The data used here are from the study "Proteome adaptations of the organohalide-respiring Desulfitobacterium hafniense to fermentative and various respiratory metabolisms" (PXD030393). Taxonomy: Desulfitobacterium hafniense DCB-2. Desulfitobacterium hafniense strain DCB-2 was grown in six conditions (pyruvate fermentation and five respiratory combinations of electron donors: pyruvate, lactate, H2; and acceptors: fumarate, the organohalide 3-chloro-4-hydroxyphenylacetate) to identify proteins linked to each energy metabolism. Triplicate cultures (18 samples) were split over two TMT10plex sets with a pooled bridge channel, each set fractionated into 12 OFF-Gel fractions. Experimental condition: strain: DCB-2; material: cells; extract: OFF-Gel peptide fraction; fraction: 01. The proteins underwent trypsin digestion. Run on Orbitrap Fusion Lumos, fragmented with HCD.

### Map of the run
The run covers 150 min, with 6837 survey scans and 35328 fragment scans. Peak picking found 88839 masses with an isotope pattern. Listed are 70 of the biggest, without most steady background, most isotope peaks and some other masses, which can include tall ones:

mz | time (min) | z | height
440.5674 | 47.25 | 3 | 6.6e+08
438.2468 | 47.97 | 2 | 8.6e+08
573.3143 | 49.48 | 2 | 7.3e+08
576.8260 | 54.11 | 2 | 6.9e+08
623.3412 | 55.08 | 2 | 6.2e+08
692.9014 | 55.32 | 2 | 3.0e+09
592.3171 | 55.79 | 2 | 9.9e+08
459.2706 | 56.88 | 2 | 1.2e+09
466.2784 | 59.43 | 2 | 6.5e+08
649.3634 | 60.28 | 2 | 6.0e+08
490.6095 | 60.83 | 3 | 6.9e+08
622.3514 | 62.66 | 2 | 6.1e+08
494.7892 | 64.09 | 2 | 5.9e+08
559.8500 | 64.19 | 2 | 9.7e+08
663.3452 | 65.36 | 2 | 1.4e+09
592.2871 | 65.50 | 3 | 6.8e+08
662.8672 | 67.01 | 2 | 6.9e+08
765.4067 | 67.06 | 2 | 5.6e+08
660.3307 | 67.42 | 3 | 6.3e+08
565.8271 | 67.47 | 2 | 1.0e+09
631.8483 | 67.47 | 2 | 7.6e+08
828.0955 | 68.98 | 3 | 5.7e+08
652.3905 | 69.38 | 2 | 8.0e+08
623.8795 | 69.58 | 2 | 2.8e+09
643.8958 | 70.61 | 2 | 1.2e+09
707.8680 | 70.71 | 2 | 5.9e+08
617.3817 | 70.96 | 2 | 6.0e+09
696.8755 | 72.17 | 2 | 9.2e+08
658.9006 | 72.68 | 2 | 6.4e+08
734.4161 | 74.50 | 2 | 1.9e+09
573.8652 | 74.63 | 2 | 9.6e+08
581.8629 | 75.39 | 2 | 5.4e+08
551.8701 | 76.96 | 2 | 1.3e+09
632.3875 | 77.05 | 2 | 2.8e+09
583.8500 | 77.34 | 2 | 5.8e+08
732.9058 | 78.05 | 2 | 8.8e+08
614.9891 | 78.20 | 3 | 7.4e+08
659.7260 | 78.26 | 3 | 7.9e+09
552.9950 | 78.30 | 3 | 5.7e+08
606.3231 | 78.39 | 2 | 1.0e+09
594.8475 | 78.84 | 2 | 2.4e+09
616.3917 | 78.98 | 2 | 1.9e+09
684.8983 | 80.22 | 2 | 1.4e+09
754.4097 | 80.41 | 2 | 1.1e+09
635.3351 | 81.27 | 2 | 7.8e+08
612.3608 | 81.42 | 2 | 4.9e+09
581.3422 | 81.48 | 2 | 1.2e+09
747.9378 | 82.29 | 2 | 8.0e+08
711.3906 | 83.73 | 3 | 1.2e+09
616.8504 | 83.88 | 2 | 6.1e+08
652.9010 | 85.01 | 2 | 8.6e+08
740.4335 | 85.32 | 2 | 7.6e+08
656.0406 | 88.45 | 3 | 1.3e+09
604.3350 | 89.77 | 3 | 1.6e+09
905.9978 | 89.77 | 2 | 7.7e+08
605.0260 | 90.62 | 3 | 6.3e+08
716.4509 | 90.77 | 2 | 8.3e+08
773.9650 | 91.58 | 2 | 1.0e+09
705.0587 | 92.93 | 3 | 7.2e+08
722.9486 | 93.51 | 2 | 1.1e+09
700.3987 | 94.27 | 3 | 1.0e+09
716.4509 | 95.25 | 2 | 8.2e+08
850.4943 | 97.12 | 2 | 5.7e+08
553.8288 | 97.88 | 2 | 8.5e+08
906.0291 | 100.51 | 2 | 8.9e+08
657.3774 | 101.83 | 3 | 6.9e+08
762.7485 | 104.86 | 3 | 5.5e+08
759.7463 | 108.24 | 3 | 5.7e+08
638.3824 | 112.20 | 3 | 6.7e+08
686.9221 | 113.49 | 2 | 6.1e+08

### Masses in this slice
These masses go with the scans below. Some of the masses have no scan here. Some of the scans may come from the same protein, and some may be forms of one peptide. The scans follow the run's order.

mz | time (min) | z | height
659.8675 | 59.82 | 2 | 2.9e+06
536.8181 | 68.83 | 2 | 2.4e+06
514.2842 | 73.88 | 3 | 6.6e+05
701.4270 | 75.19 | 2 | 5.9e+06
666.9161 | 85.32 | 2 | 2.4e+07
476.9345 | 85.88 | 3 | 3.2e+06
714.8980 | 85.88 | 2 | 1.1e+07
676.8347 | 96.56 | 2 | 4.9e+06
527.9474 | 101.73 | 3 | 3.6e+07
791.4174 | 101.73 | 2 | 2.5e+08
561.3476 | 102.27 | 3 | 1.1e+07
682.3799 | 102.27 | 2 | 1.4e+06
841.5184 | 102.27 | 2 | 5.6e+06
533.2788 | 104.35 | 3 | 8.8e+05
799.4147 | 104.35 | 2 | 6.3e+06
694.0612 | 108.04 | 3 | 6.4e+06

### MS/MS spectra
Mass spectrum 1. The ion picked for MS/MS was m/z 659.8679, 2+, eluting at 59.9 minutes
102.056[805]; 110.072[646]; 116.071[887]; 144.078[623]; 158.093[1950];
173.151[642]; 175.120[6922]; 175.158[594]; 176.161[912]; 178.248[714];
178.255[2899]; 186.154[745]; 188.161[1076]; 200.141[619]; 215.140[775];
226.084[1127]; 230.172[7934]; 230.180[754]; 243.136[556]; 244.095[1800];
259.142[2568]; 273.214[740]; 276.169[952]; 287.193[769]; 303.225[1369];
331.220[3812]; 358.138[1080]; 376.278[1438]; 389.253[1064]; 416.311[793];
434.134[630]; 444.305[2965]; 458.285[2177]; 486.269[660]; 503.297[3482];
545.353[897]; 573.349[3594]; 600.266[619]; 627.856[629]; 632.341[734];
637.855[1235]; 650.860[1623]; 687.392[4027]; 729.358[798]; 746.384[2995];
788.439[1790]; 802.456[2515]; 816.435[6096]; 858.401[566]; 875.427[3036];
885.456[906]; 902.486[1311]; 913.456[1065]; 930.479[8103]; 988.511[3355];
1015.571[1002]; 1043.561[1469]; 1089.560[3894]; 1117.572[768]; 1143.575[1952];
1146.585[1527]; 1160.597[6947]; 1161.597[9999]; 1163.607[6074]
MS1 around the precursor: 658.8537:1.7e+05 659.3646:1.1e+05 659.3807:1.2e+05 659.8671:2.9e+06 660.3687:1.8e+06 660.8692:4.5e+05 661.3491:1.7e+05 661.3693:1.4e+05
Interpretation: [TMT6plex]-TIENENITR
Match confidence: confident, 99%
Labelled peaks: b6 930.479, intact tag 230.172, y1 175.120, b5 816.435, b4 687.392, b1 331.220, b3 573.349, y4 503.297, y8 988.511, y7 875.427, y6 746.384, b2 444.305, y2-NH3 259.142, y1-NH3 158.093, int(EN) 244.095, a5 788.439, precursor-H2O++ 650.860, b7 1043.561, a1 303.225, a6 902.486, int(EN-H2O) 226.084, int(NEN) 358.138, b6-NH3 913.456, y3 389.253, a7 1015.571, y2 276.169, a3 545.353, E immonium 102.056, y6-NH3 729.358, a2 416.311, int(IT) 215.140, y5 632.341, y4-NH3 486.269, y7-NH3 858.401, int(IE) 243.136

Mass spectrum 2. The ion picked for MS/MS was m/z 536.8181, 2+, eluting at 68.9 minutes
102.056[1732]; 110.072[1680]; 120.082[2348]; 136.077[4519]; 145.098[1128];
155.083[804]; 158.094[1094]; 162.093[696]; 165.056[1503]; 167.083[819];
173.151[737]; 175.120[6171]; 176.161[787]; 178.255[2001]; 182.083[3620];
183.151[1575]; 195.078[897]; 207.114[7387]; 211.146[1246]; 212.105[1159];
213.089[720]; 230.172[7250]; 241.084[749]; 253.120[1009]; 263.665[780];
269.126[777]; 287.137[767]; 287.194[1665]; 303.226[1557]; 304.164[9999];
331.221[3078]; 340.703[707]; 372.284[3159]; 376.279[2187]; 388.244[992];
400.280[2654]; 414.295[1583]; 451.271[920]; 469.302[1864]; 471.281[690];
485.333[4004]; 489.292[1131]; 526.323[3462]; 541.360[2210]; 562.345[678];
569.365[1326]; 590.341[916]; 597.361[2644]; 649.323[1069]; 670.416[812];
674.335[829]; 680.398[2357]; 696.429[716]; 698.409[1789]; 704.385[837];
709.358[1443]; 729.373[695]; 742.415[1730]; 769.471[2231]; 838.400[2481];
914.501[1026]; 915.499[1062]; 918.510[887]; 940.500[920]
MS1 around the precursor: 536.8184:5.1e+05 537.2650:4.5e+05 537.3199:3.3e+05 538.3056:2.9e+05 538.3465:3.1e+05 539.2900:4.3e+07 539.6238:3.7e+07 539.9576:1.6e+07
Interpretation: [TMT6plex]-TPLIDER
Match confidence: likely, 80%
Labelled peaks: y2 304.164, intact tag 230.172, y1 175.120, b1 331.221, a2 400.280, b5 769.471, b3 541.360, E immonium 102.056, y6 742.415, a1 303.226, y1-NH3 158.094, y2-NH3 287.137

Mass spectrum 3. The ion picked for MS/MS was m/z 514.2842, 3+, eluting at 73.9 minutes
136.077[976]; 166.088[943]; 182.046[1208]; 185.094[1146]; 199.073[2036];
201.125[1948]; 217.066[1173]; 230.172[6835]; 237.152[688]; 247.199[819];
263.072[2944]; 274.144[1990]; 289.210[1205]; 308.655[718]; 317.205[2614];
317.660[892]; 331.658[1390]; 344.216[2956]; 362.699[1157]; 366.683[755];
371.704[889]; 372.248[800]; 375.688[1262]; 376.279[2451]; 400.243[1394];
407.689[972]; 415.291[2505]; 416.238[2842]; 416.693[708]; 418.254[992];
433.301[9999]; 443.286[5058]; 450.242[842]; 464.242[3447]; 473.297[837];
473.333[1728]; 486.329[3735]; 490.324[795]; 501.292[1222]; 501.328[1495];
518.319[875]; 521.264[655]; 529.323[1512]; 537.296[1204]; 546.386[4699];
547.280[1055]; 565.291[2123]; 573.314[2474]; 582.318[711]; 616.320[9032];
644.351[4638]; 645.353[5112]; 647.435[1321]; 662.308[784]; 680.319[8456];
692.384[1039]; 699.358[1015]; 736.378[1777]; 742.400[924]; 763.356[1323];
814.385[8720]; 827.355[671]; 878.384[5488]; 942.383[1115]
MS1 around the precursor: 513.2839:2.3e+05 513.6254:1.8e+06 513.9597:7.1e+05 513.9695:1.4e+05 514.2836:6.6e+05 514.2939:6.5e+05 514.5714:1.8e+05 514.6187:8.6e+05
Interpretation: [TMT6plex]-DVEYISDNK[TMT6plex]
Match confidence: likely, 75%
Labelled peaks: intact tag 230.172, a1 317.205, b3 573.314, y1 376.279, b4 736.378, y4 692.384, Y immonium 136.077, y2-NH3 473.297, y2 490.324, y2-NH3++ 237.152

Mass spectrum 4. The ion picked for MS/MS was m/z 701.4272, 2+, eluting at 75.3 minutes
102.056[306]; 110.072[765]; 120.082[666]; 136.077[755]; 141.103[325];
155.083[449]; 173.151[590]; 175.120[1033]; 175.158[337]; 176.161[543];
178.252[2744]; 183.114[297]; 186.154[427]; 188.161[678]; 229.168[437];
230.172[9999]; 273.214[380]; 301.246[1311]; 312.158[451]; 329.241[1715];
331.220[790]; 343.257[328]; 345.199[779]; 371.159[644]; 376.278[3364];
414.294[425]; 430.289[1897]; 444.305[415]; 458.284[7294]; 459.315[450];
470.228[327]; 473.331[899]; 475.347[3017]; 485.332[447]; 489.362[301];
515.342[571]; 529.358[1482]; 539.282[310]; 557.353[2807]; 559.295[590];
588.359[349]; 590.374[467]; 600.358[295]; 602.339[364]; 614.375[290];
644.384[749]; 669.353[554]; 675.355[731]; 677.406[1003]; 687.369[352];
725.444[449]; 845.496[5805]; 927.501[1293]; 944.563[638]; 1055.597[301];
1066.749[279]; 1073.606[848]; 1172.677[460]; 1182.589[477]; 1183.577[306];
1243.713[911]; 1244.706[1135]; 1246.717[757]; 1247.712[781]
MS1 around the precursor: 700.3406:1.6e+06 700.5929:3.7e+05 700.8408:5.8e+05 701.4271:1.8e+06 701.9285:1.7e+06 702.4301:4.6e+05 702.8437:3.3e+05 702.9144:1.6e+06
Interpretation: [TMT6plex]-VEVPASN[Deamidated]VK[TMT6plex]
Match confidence: confident, 99%
Labelled peaks: intact tag 230.172, b2 458.284, y6 845.496, y1 376.278, y2 475.347, b3 557.353, a2 430.289, b1 329.241, a3 529.358, a1 301.246, b7 927.501, y4 677.406, y8 1073.606, int(PASN[Deamidated]) 371.159, y7 944.563, y3 590.374, b5 725.444, int(PASN[Deamidated]V) 470.228, E immonium 102.056, y8-H2O 1055.597

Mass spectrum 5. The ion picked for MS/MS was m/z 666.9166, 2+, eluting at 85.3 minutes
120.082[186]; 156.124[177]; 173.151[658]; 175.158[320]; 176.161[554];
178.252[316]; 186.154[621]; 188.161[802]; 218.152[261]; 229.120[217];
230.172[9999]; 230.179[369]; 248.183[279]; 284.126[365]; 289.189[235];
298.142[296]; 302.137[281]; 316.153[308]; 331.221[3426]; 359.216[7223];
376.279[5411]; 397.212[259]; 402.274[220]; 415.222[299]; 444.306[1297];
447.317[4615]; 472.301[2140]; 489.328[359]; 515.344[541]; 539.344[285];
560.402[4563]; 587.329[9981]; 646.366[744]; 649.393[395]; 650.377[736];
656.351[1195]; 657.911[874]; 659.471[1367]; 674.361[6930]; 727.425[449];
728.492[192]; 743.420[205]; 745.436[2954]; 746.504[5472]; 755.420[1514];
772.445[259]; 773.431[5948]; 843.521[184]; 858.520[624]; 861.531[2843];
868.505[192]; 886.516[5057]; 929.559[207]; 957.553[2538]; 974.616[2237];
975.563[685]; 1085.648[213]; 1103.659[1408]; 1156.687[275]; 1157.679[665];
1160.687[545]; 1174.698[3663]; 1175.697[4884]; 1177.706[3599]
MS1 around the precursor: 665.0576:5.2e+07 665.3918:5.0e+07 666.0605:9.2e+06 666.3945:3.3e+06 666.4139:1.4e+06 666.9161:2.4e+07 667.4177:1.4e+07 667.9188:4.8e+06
Interpretation: [TMT6plex]-EIDSVLAK[TMT6plex]
Match confidence: confident, 99%
Labelled peaks: intact tag 230.172, b3 587.329, b1 359.216, b4 674.361, b5 773.431, y5 746.504, y1 376.279, b6 886.516, y2 447.317, y3 560.402, a1 331.221, a5 745.436, y6 861.531, b7 957.553, y7 974.616, b2 472.301, b5-H2O 755.420, y4 659.471, a2 444.306, b4-H2O 656.351, precursor-H2O++ 657.911, a4 646.366, a6 858.520, int(DSV-H2O) 284.126, int(IDS) 316.153, int(IDSV) 415.222, int(IDS-H2O) 298.142, int(DSV) 302.137, int(ID) 229.120, a7 929.559, y5-H2O 728.492, b6-H2O 868.505, y6-H2O 843.521

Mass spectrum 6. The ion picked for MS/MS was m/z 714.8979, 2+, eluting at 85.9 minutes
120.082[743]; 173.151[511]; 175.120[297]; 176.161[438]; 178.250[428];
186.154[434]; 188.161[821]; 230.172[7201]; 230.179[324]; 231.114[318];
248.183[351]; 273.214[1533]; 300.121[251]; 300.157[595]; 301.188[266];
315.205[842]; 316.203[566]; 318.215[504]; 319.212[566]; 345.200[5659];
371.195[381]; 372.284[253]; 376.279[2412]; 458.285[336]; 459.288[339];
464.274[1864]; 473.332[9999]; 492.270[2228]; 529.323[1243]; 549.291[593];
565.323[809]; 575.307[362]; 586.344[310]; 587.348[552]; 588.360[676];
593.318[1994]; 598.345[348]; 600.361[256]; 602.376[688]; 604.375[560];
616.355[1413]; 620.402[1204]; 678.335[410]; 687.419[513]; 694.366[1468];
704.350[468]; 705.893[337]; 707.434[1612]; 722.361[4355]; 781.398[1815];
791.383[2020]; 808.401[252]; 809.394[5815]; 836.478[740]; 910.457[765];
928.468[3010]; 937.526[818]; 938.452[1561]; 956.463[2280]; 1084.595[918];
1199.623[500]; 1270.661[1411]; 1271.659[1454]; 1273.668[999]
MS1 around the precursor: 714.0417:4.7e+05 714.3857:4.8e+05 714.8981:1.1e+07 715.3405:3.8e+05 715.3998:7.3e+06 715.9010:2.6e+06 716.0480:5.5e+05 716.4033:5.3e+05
Interpretation: [TMT6plex]-DFTESFPK[TMT6plex]
Match confidence: confident, 99%
Labelled peaks: y2 473.332, intact tag 230.172, b5 809.394, b1 345.200, b4 722.361, a6 928.468, y1 376.279, b6 956.463, b2 492.270, b5-H2O 791.383, b3 593.318, a2 464.274, a5 781.398, y4 707.434, b6-H2O 938.452, a4 694.366, y3 620.402, y7 1084.595, y6 937.526, a3 565.323, F immonium 120.082, y5 836.478, b4-H2O 704.350, b3-H2O 575.307, precursor-H2O++ 705.893

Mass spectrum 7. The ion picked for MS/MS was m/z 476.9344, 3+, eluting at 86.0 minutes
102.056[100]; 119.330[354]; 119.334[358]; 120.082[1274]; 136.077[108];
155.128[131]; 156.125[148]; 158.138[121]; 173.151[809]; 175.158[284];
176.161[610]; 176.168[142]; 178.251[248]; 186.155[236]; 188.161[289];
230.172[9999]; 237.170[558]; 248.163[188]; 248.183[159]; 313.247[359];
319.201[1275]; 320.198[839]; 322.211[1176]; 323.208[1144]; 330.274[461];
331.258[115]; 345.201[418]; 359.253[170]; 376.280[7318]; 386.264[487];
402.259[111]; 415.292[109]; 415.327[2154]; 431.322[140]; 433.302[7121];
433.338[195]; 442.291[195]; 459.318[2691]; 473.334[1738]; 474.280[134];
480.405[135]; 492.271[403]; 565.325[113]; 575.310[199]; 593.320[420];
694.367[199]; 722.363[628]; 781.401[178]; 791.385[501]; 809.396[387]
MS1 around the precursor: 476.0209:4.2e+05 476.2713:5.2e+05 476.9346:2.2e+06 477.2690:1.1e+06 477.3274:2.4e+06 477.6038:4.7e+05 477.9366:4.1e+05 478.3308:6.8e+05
Same neutral mass as scan 6, at another charge and at about the same time. Shared peaks include scan 6's b1, b2, b3, b4, b5, y1 and y2.
Interpretation: [TMT6plex]-DFTESFPK[TMT6plex]
Match confidence: confident, 99%
Labelled peaks: intact tag 230.172, y1 376.280, y2 473.334, F immonium 120.082, b4 722.363, y2++ 237.170, b5-H2O 791.385, b3 593.320, b1 345.201, b2 492.271, b5 809.396, a4 694.367, b3-H2O 575.310, a5 781.401, y1-NH3 359.253, a3 565.325, E immonium 102.056

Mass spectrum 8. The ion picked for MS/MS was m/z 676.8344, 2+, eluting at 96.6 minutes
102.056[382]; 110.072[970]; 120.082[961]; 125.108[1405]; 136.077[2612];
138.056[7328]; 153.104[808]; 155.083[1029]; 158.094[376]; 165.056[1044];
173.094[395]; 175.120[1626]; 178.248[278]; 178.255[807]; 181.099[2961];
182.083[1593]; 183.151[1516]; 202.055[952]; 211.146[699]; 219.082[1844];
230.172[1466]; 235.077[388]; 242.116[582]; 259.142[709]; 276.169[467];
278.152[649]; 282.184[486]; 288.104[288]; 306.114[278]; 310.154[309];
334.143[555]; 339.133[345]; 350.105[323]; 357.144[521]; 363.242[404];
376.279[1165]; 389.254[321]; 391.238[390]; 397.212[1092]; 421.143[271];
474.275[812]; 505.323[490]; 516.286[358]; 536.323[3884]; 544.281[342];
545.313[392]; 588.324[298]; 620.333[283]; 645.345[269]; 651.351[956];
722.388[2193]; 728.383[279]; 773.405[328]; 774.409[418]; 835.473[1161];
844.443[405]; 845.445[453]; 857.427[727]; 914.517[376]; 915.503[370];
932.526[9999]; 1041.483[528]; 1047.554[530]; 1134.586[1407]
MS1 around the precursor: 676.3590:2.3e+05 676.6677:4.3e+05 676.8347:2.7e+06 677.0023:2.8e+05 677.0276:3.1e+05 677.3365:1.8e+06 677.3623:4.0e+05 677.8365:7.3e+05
Interpretation: AM[Oxidation]SDPIADFLTR
Match confidence: confident, 99%
Labelled peaks: y8 932.526, y4 536.323, y6 722.388, b2 219.082, y1 175.120, int(PI-CO) 183.151, y10 1134.586, y7 835.473, int(DPIA) 397.212, b2-CH4SO 155.083, F immonium 120.082, y5 651.351, y2-NH3 259.142, int(PI) 211.146, b3-CH4SO 242.116, int(ADF) 334.143, y9 1047.554, b4-CH4SO 357.144, int(PIA) 282.184, y2 276.169, int(M[Oxidation]S) 235.077, y1-NH3 158.094, y8-H2O 914.517, y8-NH3 915.503, int(PIADF) 544.281, int(M[Oxidation]SD) 350.105, y3 389.254, b3-H2O 288.104, b3 306.114, b4 421.143

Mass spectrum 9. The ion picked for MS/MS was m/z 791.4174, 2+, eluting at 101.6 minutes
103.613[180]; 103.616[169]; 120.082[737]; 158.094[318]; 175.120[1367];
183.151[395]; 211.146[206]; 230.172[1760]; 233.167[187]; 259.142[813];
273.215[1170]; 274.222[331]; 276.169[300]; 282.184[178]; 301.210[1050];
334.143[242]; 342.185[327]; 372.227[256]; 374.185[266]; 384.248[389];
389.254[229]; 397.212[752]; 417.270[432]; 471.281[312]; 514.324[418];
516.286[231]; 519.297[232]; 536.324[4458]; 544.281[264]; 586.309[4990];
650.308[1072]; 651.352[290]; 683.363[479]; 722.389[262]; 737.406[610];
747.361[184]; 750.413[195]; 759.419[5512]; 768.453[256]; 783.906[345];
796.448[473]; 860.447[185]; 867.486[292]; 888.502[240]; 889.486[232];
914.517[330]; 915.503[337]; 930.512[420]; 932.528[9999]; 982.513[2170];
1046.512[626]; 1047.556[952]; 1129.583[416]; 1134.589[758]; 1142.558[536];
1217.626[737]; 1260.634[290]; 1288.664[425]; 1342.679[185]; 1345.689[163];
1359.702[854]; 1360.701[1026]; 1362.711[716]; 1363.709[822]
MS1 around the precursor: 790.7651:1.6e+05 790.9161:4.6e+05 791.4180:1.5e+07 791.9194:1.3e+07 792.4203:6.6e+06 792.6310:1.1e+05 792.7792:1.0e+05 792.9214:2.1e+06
Compared with scan 8, this peptide measures about 229.17 Da heavier. Shared peaks include that scan's y2, y3, y4, y5, y6, y8, y9 and y10. Shifted by that mass: scan 8's b4 to 650.308.
Interpretation: [TMT6plex]-AM[Oxidation]SDPIADFLTR
Match confidence: confident, 99%
Labelled peaks: y8 932.528, precursor-CH4SO++ 759.419, b4-CH4SO 586.309, y4 536.324, b8-CH4SO 982.513, intact tag 230.172, y1 175.120, a1 273.215, b4 650.308, b1 301.210, y9 1047.556, y2-NH3 259.142, y10 1134.589, int(DPIA) 397.212, F immonium 120.082, y11-CH4SO 1217.626, b8 1046.512, b5-CH4SO 683.363, b6-CH4SO 796.448, b10-H2O 1288.664, b9-CH4SO 1129.583, int(PI-CO) 183.151, b2-CH4SO 384.248, y8-NH3 915.503, y8-H2O 914.517, y1-NH3 158.094, b3-CH4SO 471.281, y2 276.169, b7-CH4SO 867.486, y5 651.352, int(PIADF) 544.281, y6 722.389, y3-NH3 372.227, int(ADF) 334.143, y4-NH3 519.297, y3 389.254, int(PI) 211.146, b6 860.447, b5 747.361, int(PIA) 282.184

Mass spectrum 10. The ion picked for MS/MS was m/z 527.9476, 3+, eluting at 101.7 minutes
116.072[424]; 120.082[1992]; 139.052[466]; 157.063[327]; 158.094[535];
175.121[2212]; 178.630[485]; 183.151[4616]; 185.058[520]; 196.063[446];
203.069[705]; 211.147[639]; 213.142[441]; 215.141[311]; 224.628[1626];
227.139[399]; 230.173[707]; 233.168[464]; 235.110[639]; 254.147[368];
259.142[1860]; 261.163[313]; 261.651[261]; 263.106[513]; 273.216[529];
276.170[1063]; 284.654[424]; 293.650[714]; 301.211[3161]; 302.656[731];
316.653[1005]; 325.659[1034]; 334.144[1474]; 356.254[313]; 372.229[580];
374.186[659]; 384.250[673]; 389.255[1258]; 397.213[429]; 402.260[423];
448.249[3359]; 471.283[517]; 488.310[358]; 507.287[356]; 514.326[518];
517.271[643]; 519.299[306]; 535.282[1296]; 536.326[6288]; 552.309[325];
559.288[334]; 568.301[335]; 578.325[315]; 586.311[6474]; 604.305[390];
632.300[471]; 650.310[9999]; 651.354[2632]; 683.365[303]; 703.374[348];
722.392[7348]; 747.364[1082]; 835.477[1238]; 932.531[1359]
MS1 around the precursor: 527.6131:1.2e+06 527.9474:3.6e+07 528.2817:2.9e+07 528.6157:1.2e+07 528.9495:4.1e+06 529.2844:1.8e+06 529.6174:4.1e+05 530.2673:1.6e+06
The same neutral mass as scan 9, at another charge and at about the same time. Shared peaks include scan 9's b5, y1, y2, y3, y4, y5, y6 and y8.
Interpretation: [TMT6plex]-AM[Oxidation]SDPIADFLTR
Match confidence: confident, 99%
Labelled peaks: b4 650.310, y6 722.392, b4-CH4SO 586.311, y4 536.326, int(PI-CO) 183.151, b2 448.249, b1 301.211, y5 651.354, y1 175.121, F immonium 120.082, y2-NH3 259.142, int(ADF) 334.144, y8 932.531, b3 535.282, y3 389.255, y7 835.477, b5 747.364, y2 276.170, intact tag 230.173, int(SD) 203.069, b2-CH4SO 384.250, b3-H2O 517.271, int(PI) 211.147, int(DF-CO) 235.110, y3-NH3 372.229, y1-NH3 158.094, a1 273.216, int(SD-H2O) 185.058, b3-CH4SO 471.283, int(DF) 263.106, b4-H2O 632.300, int(FL-CO) 233.168, int(DPIA) 397.213, a3 507.287, y10-NH3++ 559.288, int(FL) 261.163, int(LT) 215.141, y4-NH3 519.299, b5-CH4SO 683.365

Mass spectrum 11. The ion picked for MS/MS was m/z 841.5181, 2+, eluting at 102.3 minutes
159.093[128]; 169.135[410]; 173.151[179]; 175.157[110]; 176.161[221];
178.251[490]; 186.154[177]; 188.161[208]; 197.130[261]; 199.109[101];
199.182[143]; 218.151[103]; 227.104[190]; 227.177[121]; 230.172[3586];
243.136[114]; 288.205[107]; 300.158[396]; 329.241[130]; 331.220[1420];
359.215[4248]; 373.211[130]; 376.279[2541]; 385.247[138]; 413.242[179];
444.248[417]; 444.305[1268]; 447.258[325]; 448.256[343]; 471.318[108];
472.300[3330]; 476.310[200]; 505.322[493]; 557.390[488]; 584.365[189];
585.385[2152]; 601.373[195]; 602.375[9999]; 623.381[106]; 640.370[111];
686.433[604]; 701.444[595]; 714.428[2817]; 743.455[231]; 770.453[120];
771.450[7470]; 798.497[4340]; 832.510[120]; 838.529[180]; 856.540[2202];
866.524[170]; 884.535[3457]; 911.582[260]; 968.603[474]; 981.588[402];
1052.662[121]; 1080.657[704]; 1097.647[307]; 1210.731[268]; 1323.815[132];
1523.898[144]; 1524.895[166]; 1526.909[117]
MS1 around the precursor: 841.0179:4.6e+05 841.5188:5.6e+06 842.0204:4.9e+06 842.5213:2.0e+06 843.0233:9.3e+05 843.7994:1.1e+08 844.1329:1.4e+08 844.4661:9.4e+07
Interpretation: [TMT6plex]-EILEGIPVPEK[TMT6plex]
Match confidence: confident, 99%
Labelled peaks: y3 602.375, b5 771.450, y5 798.497, b1 359.215, intact tag 230.172, b6 884.535, b2 472.300, b4 714.428, y1 376.279, a6 856.540, b3 585.385, a1 331.220, a2 444.305, b8 1080.657, a4 686.433, y4 701.444, y2 505.322, a3 557.390, y7 968.603, int(PV-CO) 169.135, b7 981.588, int(LEG) 300.158, y8 1097.647, y9 1210.731, int(PV) 197.130, y6 911.582, a5 743.455, int(PE) 227.104, y3-H2O 584.365, int(ILEG) 413.242, b6-H2O 866.524, int(IL-CO) 199.182, y10 1323.815, int(IL) 227.177, a8 1052.662, precursor-H2O++ 832.510, int(LE) 243.136, int(PE-CO) 199.109

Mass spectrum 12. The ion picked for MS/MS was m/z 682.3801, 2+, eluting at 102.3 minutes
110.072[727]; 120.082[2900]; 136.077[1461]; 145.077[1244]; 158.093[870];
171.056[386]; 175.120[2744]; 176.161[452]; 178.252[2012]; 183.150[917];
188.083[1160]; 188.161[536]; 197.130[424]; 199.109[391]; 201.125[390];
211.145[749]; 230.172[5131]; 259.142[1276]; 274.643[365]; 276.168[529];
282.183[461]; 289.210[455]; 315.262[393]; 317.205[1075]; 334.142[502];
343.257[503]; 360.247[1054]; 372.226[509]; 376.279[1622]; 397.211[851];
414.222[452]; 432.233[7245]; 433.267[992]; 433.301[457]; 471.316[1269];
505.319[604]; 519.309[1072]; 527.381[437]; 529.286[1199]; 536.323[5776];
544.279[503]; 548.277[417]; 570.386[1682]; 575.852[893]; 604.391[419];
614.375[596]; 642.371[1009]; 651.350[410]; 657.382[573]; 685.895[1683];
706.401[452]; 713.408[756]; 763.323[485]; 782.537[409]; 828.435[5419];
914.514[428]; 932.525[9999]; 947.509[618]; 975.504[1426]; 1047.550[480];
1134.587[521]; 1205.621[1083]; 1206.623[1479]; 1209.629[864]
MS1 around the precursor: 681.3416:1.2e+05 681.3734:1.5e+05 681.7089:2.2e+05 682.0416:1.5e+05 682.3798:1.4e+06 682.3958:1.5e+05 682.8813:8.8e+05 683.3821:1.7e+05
Against scan 8, this peptide measures about 11.09 Da heavier. Recurring here: that scan's y1, y2, y4, y5, y8 and y9. Moved by the same mass: that scan's b3 to 317.205 (b1 here), b4 to 432.233 (b2 here).
Interpretation: [TMT6plex]-SDPIADFLTR
Match confidence: confident, 99%
Labelled peaks: y8 932.525, b2 432.233, y4 536.323, b6 828.435, intact tag 230.172, F immonium 120.082, y1 175.120, b7 975.504, y2-NH3 259.142, b3 529.286, b1 317.205, b4 642.371, int(PI-CO) 183.150, y1-NH3 158.093, int(DPIA) 397.211, b5 713.408, int(PI) 211.145, a7 947.509, a4 614.375, y2 276.168, y3-NH3 372.226, int(PIADF) 544.279, int(ADF) 334.142, y9 1047.550, int(PIA) 282.183, a1 289.210, b2-H2O 414.222, y8-H2O 914.514, y5 651.350

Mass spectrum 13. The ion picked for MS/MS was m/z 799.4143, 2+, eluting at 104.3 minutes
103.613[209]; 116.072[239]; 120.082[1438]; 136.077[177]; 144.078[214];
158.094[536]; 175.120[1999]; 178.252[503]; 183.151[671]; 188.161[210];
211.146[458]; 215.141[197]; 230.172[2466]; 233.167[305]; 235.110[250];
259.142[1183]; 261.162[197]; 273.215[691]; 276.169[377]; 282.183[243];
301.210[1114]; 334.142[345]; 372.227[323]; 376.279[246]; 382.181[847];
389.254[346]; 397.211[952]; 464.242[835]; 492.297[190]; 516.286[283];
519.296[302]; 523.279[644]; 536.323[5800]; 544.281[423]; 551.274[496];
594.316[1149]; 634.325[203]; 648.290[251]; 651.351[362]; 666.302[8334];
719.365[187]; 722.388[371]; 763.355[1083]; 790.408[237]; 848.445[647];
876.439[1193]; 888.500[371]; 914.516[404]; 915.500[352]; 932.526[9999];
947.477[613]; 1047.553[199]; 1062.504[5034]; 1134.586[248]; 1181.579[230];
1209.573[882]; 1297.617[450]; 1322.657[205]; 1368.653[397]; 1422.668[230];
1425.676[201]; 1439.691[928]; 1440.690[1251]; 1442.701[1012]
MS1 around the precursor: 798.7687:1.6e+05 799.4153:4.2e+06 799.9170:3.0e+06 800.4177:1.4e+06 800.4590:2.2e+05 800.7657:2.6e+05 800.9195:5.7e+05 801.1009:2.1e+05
Relative to scan 10, this peptide measures about 15.99 Da heavier. The peaks in common include scan 10's b1, y1, y2, y3, y4, y5, y6 and y8. Moved by the same mass: scan 10's b2 to 464.242, b3 to 551.274, b4 to 666.302, b5 to 763.355.
Interpretation: [TMT6plex]-AM[Dioxidation]SDPIADFLTR
Match confidence: probable, 90%
Labelled peaks: y8 932.526, b4 666.302, y4 536.323, b8 1062.504, intact tag 230.172, y1 175.120, F immonium 120.082, b6 876.439, y2-NH3 259.142, b1 301.210, b5 763.355, int(DPIA) 397.211, b9 1209.573, b2 464.242, a1 273.215, int(PI-CO) 183.151, a6 848.445, a3 523.279, b7 947.477, y1-NH3 158.094, b3 551.274, int(PI) 211.146, y11 1297.617, int(PIADF) 544.281, y8-H2O 914.516, y2 276.169, y6 722.388, y5 651.351, y8-NH3 915.500, y3 389.254, int(ADF) 334.142, y3-NH3 372.227, int(FL-CO) 233.167, y4-NH3 519.296, b4-H2O 648.290, y10 1134.586, int(PIA) 282.183, precursor-H2O++ 790.408, a9 1181.579, b10 1322.657, y5-NH3 634.325, y9 1047.553, int(FL) 261.162, int(LT) 215.141

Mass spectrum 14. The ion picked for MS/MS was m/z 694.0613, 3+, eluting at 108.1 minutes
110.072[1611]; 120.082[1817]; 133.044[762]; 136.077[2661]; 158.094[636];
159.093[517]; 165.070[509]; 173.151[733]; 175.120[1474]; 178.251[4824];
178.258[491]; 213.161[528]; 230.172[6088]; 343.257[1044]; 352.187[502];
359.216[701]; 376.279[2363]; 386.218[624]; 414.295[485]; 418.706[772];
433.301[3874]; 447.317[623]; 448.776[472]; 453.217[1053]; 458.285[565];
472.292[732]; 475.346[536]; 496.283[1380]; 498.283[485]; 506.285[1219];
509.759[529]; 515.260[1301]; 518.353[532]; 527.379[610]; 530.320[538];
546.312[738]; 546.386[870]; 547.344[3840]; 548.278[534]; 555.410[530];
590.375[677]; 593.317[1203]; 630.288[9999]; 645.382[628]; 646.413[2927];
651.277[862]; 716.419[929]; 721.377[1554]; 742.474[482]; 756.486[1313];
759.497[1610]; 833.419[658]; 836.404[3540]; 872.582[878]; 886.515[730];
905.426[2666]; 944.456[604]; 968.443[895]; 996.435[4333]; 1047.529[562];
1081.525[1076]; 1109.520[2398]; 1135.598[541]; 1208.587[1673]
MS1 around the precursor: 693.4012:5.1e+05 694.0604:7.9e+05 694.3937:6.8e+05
Interpretation: [TMT6plex]-EFSQDC[Carbamidomethyl]LVILVNGK[TMT6plex]
Match confidence: confident, 99%
Labelled peaks: intact tag 230.172, b6 996.435, y2 433.301, y3 547.344, b5 836.404, y4 646.413, b7 1109.520, y1 376.279, F immonium 120.082, b8 1208.587, y5 759.497, b4 721.377, b2 506.285, b3 593.317, a7 1081.525, a6 968.443, y6 872.582, C(cam) immonium 133.044, b1 359.216, y3-NH3 530.320, y5-NH3 742.474

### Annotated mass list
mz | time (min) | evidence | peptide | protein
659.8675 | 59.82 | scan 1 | [TMT6plex]-TIENENITR | TraB family protein (B8FW80)
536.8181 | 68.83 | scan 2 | [TMT6plex]-TPLIDER (uncertain) | TraB family protein (B8FW80), if the peptide is right
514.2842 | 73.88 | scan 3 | [TMT6plex]-DVEYISDNK[TMT6plex] (uncertain) | rpsH, if the peptide is right
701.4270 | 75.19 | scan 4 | [TMT6plex]-VEVPASN[Deamidated]VK[TMT6plex] | rpsH
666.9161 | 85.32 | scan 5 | [TMT6plex]-EIDSVLAK[TMT6plex] | Geranylgeranyl pyrophosphate synthase-like protein (B8FY62)
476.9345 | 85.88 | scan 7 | [TMT6plex]-DFTESFPK[TMT6plex] | TraB family protein (B8FW80)
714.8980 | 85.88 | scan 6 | [TMT6plex]-DFTESFPK[TMT6plex] | TraB family protein (B8FW80)
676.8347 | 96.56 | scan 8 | AM[Oxidation]SDPIADFLTR | rpsH
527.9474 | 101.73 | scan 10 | [TMT6plex]-AM[Oxidation]SDPIADFLTR | rpsH
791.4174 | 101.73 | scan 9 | [TMT6plex]-AM[Oxidation]SDPIADFLTR | rpsH
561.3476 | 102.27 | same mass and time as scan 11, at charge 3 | [TMT6plex]-EILEGIPVPEK[TMT6plex] | Geranylgeranyl pyrophosphate synthase-like protein (B8FY62)
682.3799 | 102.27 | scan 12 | [TMT6plex]-SDPIADFLTR | rpsH
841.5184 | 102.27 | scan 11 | [TMT6plex]-EILEGIPVPEK[TMT6plex] | Geranylgeranyl pyrophosphate synthase-like protein (B8FY62)
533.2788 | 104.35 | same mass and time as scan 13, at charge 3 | [TMT6plex]-AM[Dioxidation]SDPIADFLTR | rpsH
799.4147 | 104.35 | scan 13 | [TMT6plex]-AM[Dioxidation]SDPIADFLTR | rpsH
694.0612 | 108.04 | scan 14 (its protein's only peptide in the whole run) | [TMT6plex]-EFSQDC[Carbamidomethyl]LVILVNGK[TMT6plex] | Cytidine deaminase (B8FUL1) (rests on one peptide)

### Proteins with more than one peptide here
- Scans 1, 6 and 7: 2 peptides of TraB family protein (Dhaf_2666, B8FW80). These scans cover residues 2-10 and 180-187 of its 390 residues. Scan 2 may belong here too.
- Scans 4, 8, 9, 10, 12 and 13: 3 peptides of Small ribosomal subunit protein uS8 (rpsH, B8G1Y0). These scans cover residues 2-13 and 25-33 of its 132 residues. Scan 3 may belong here too.
- Scans 5 and 11: 2 peptides of Geranylgeranyl pyrophosphate synthase-like protein (Dhaf_0098, B8FY62). These scans cover residues 12-19 and 295-305 of its 318 residues.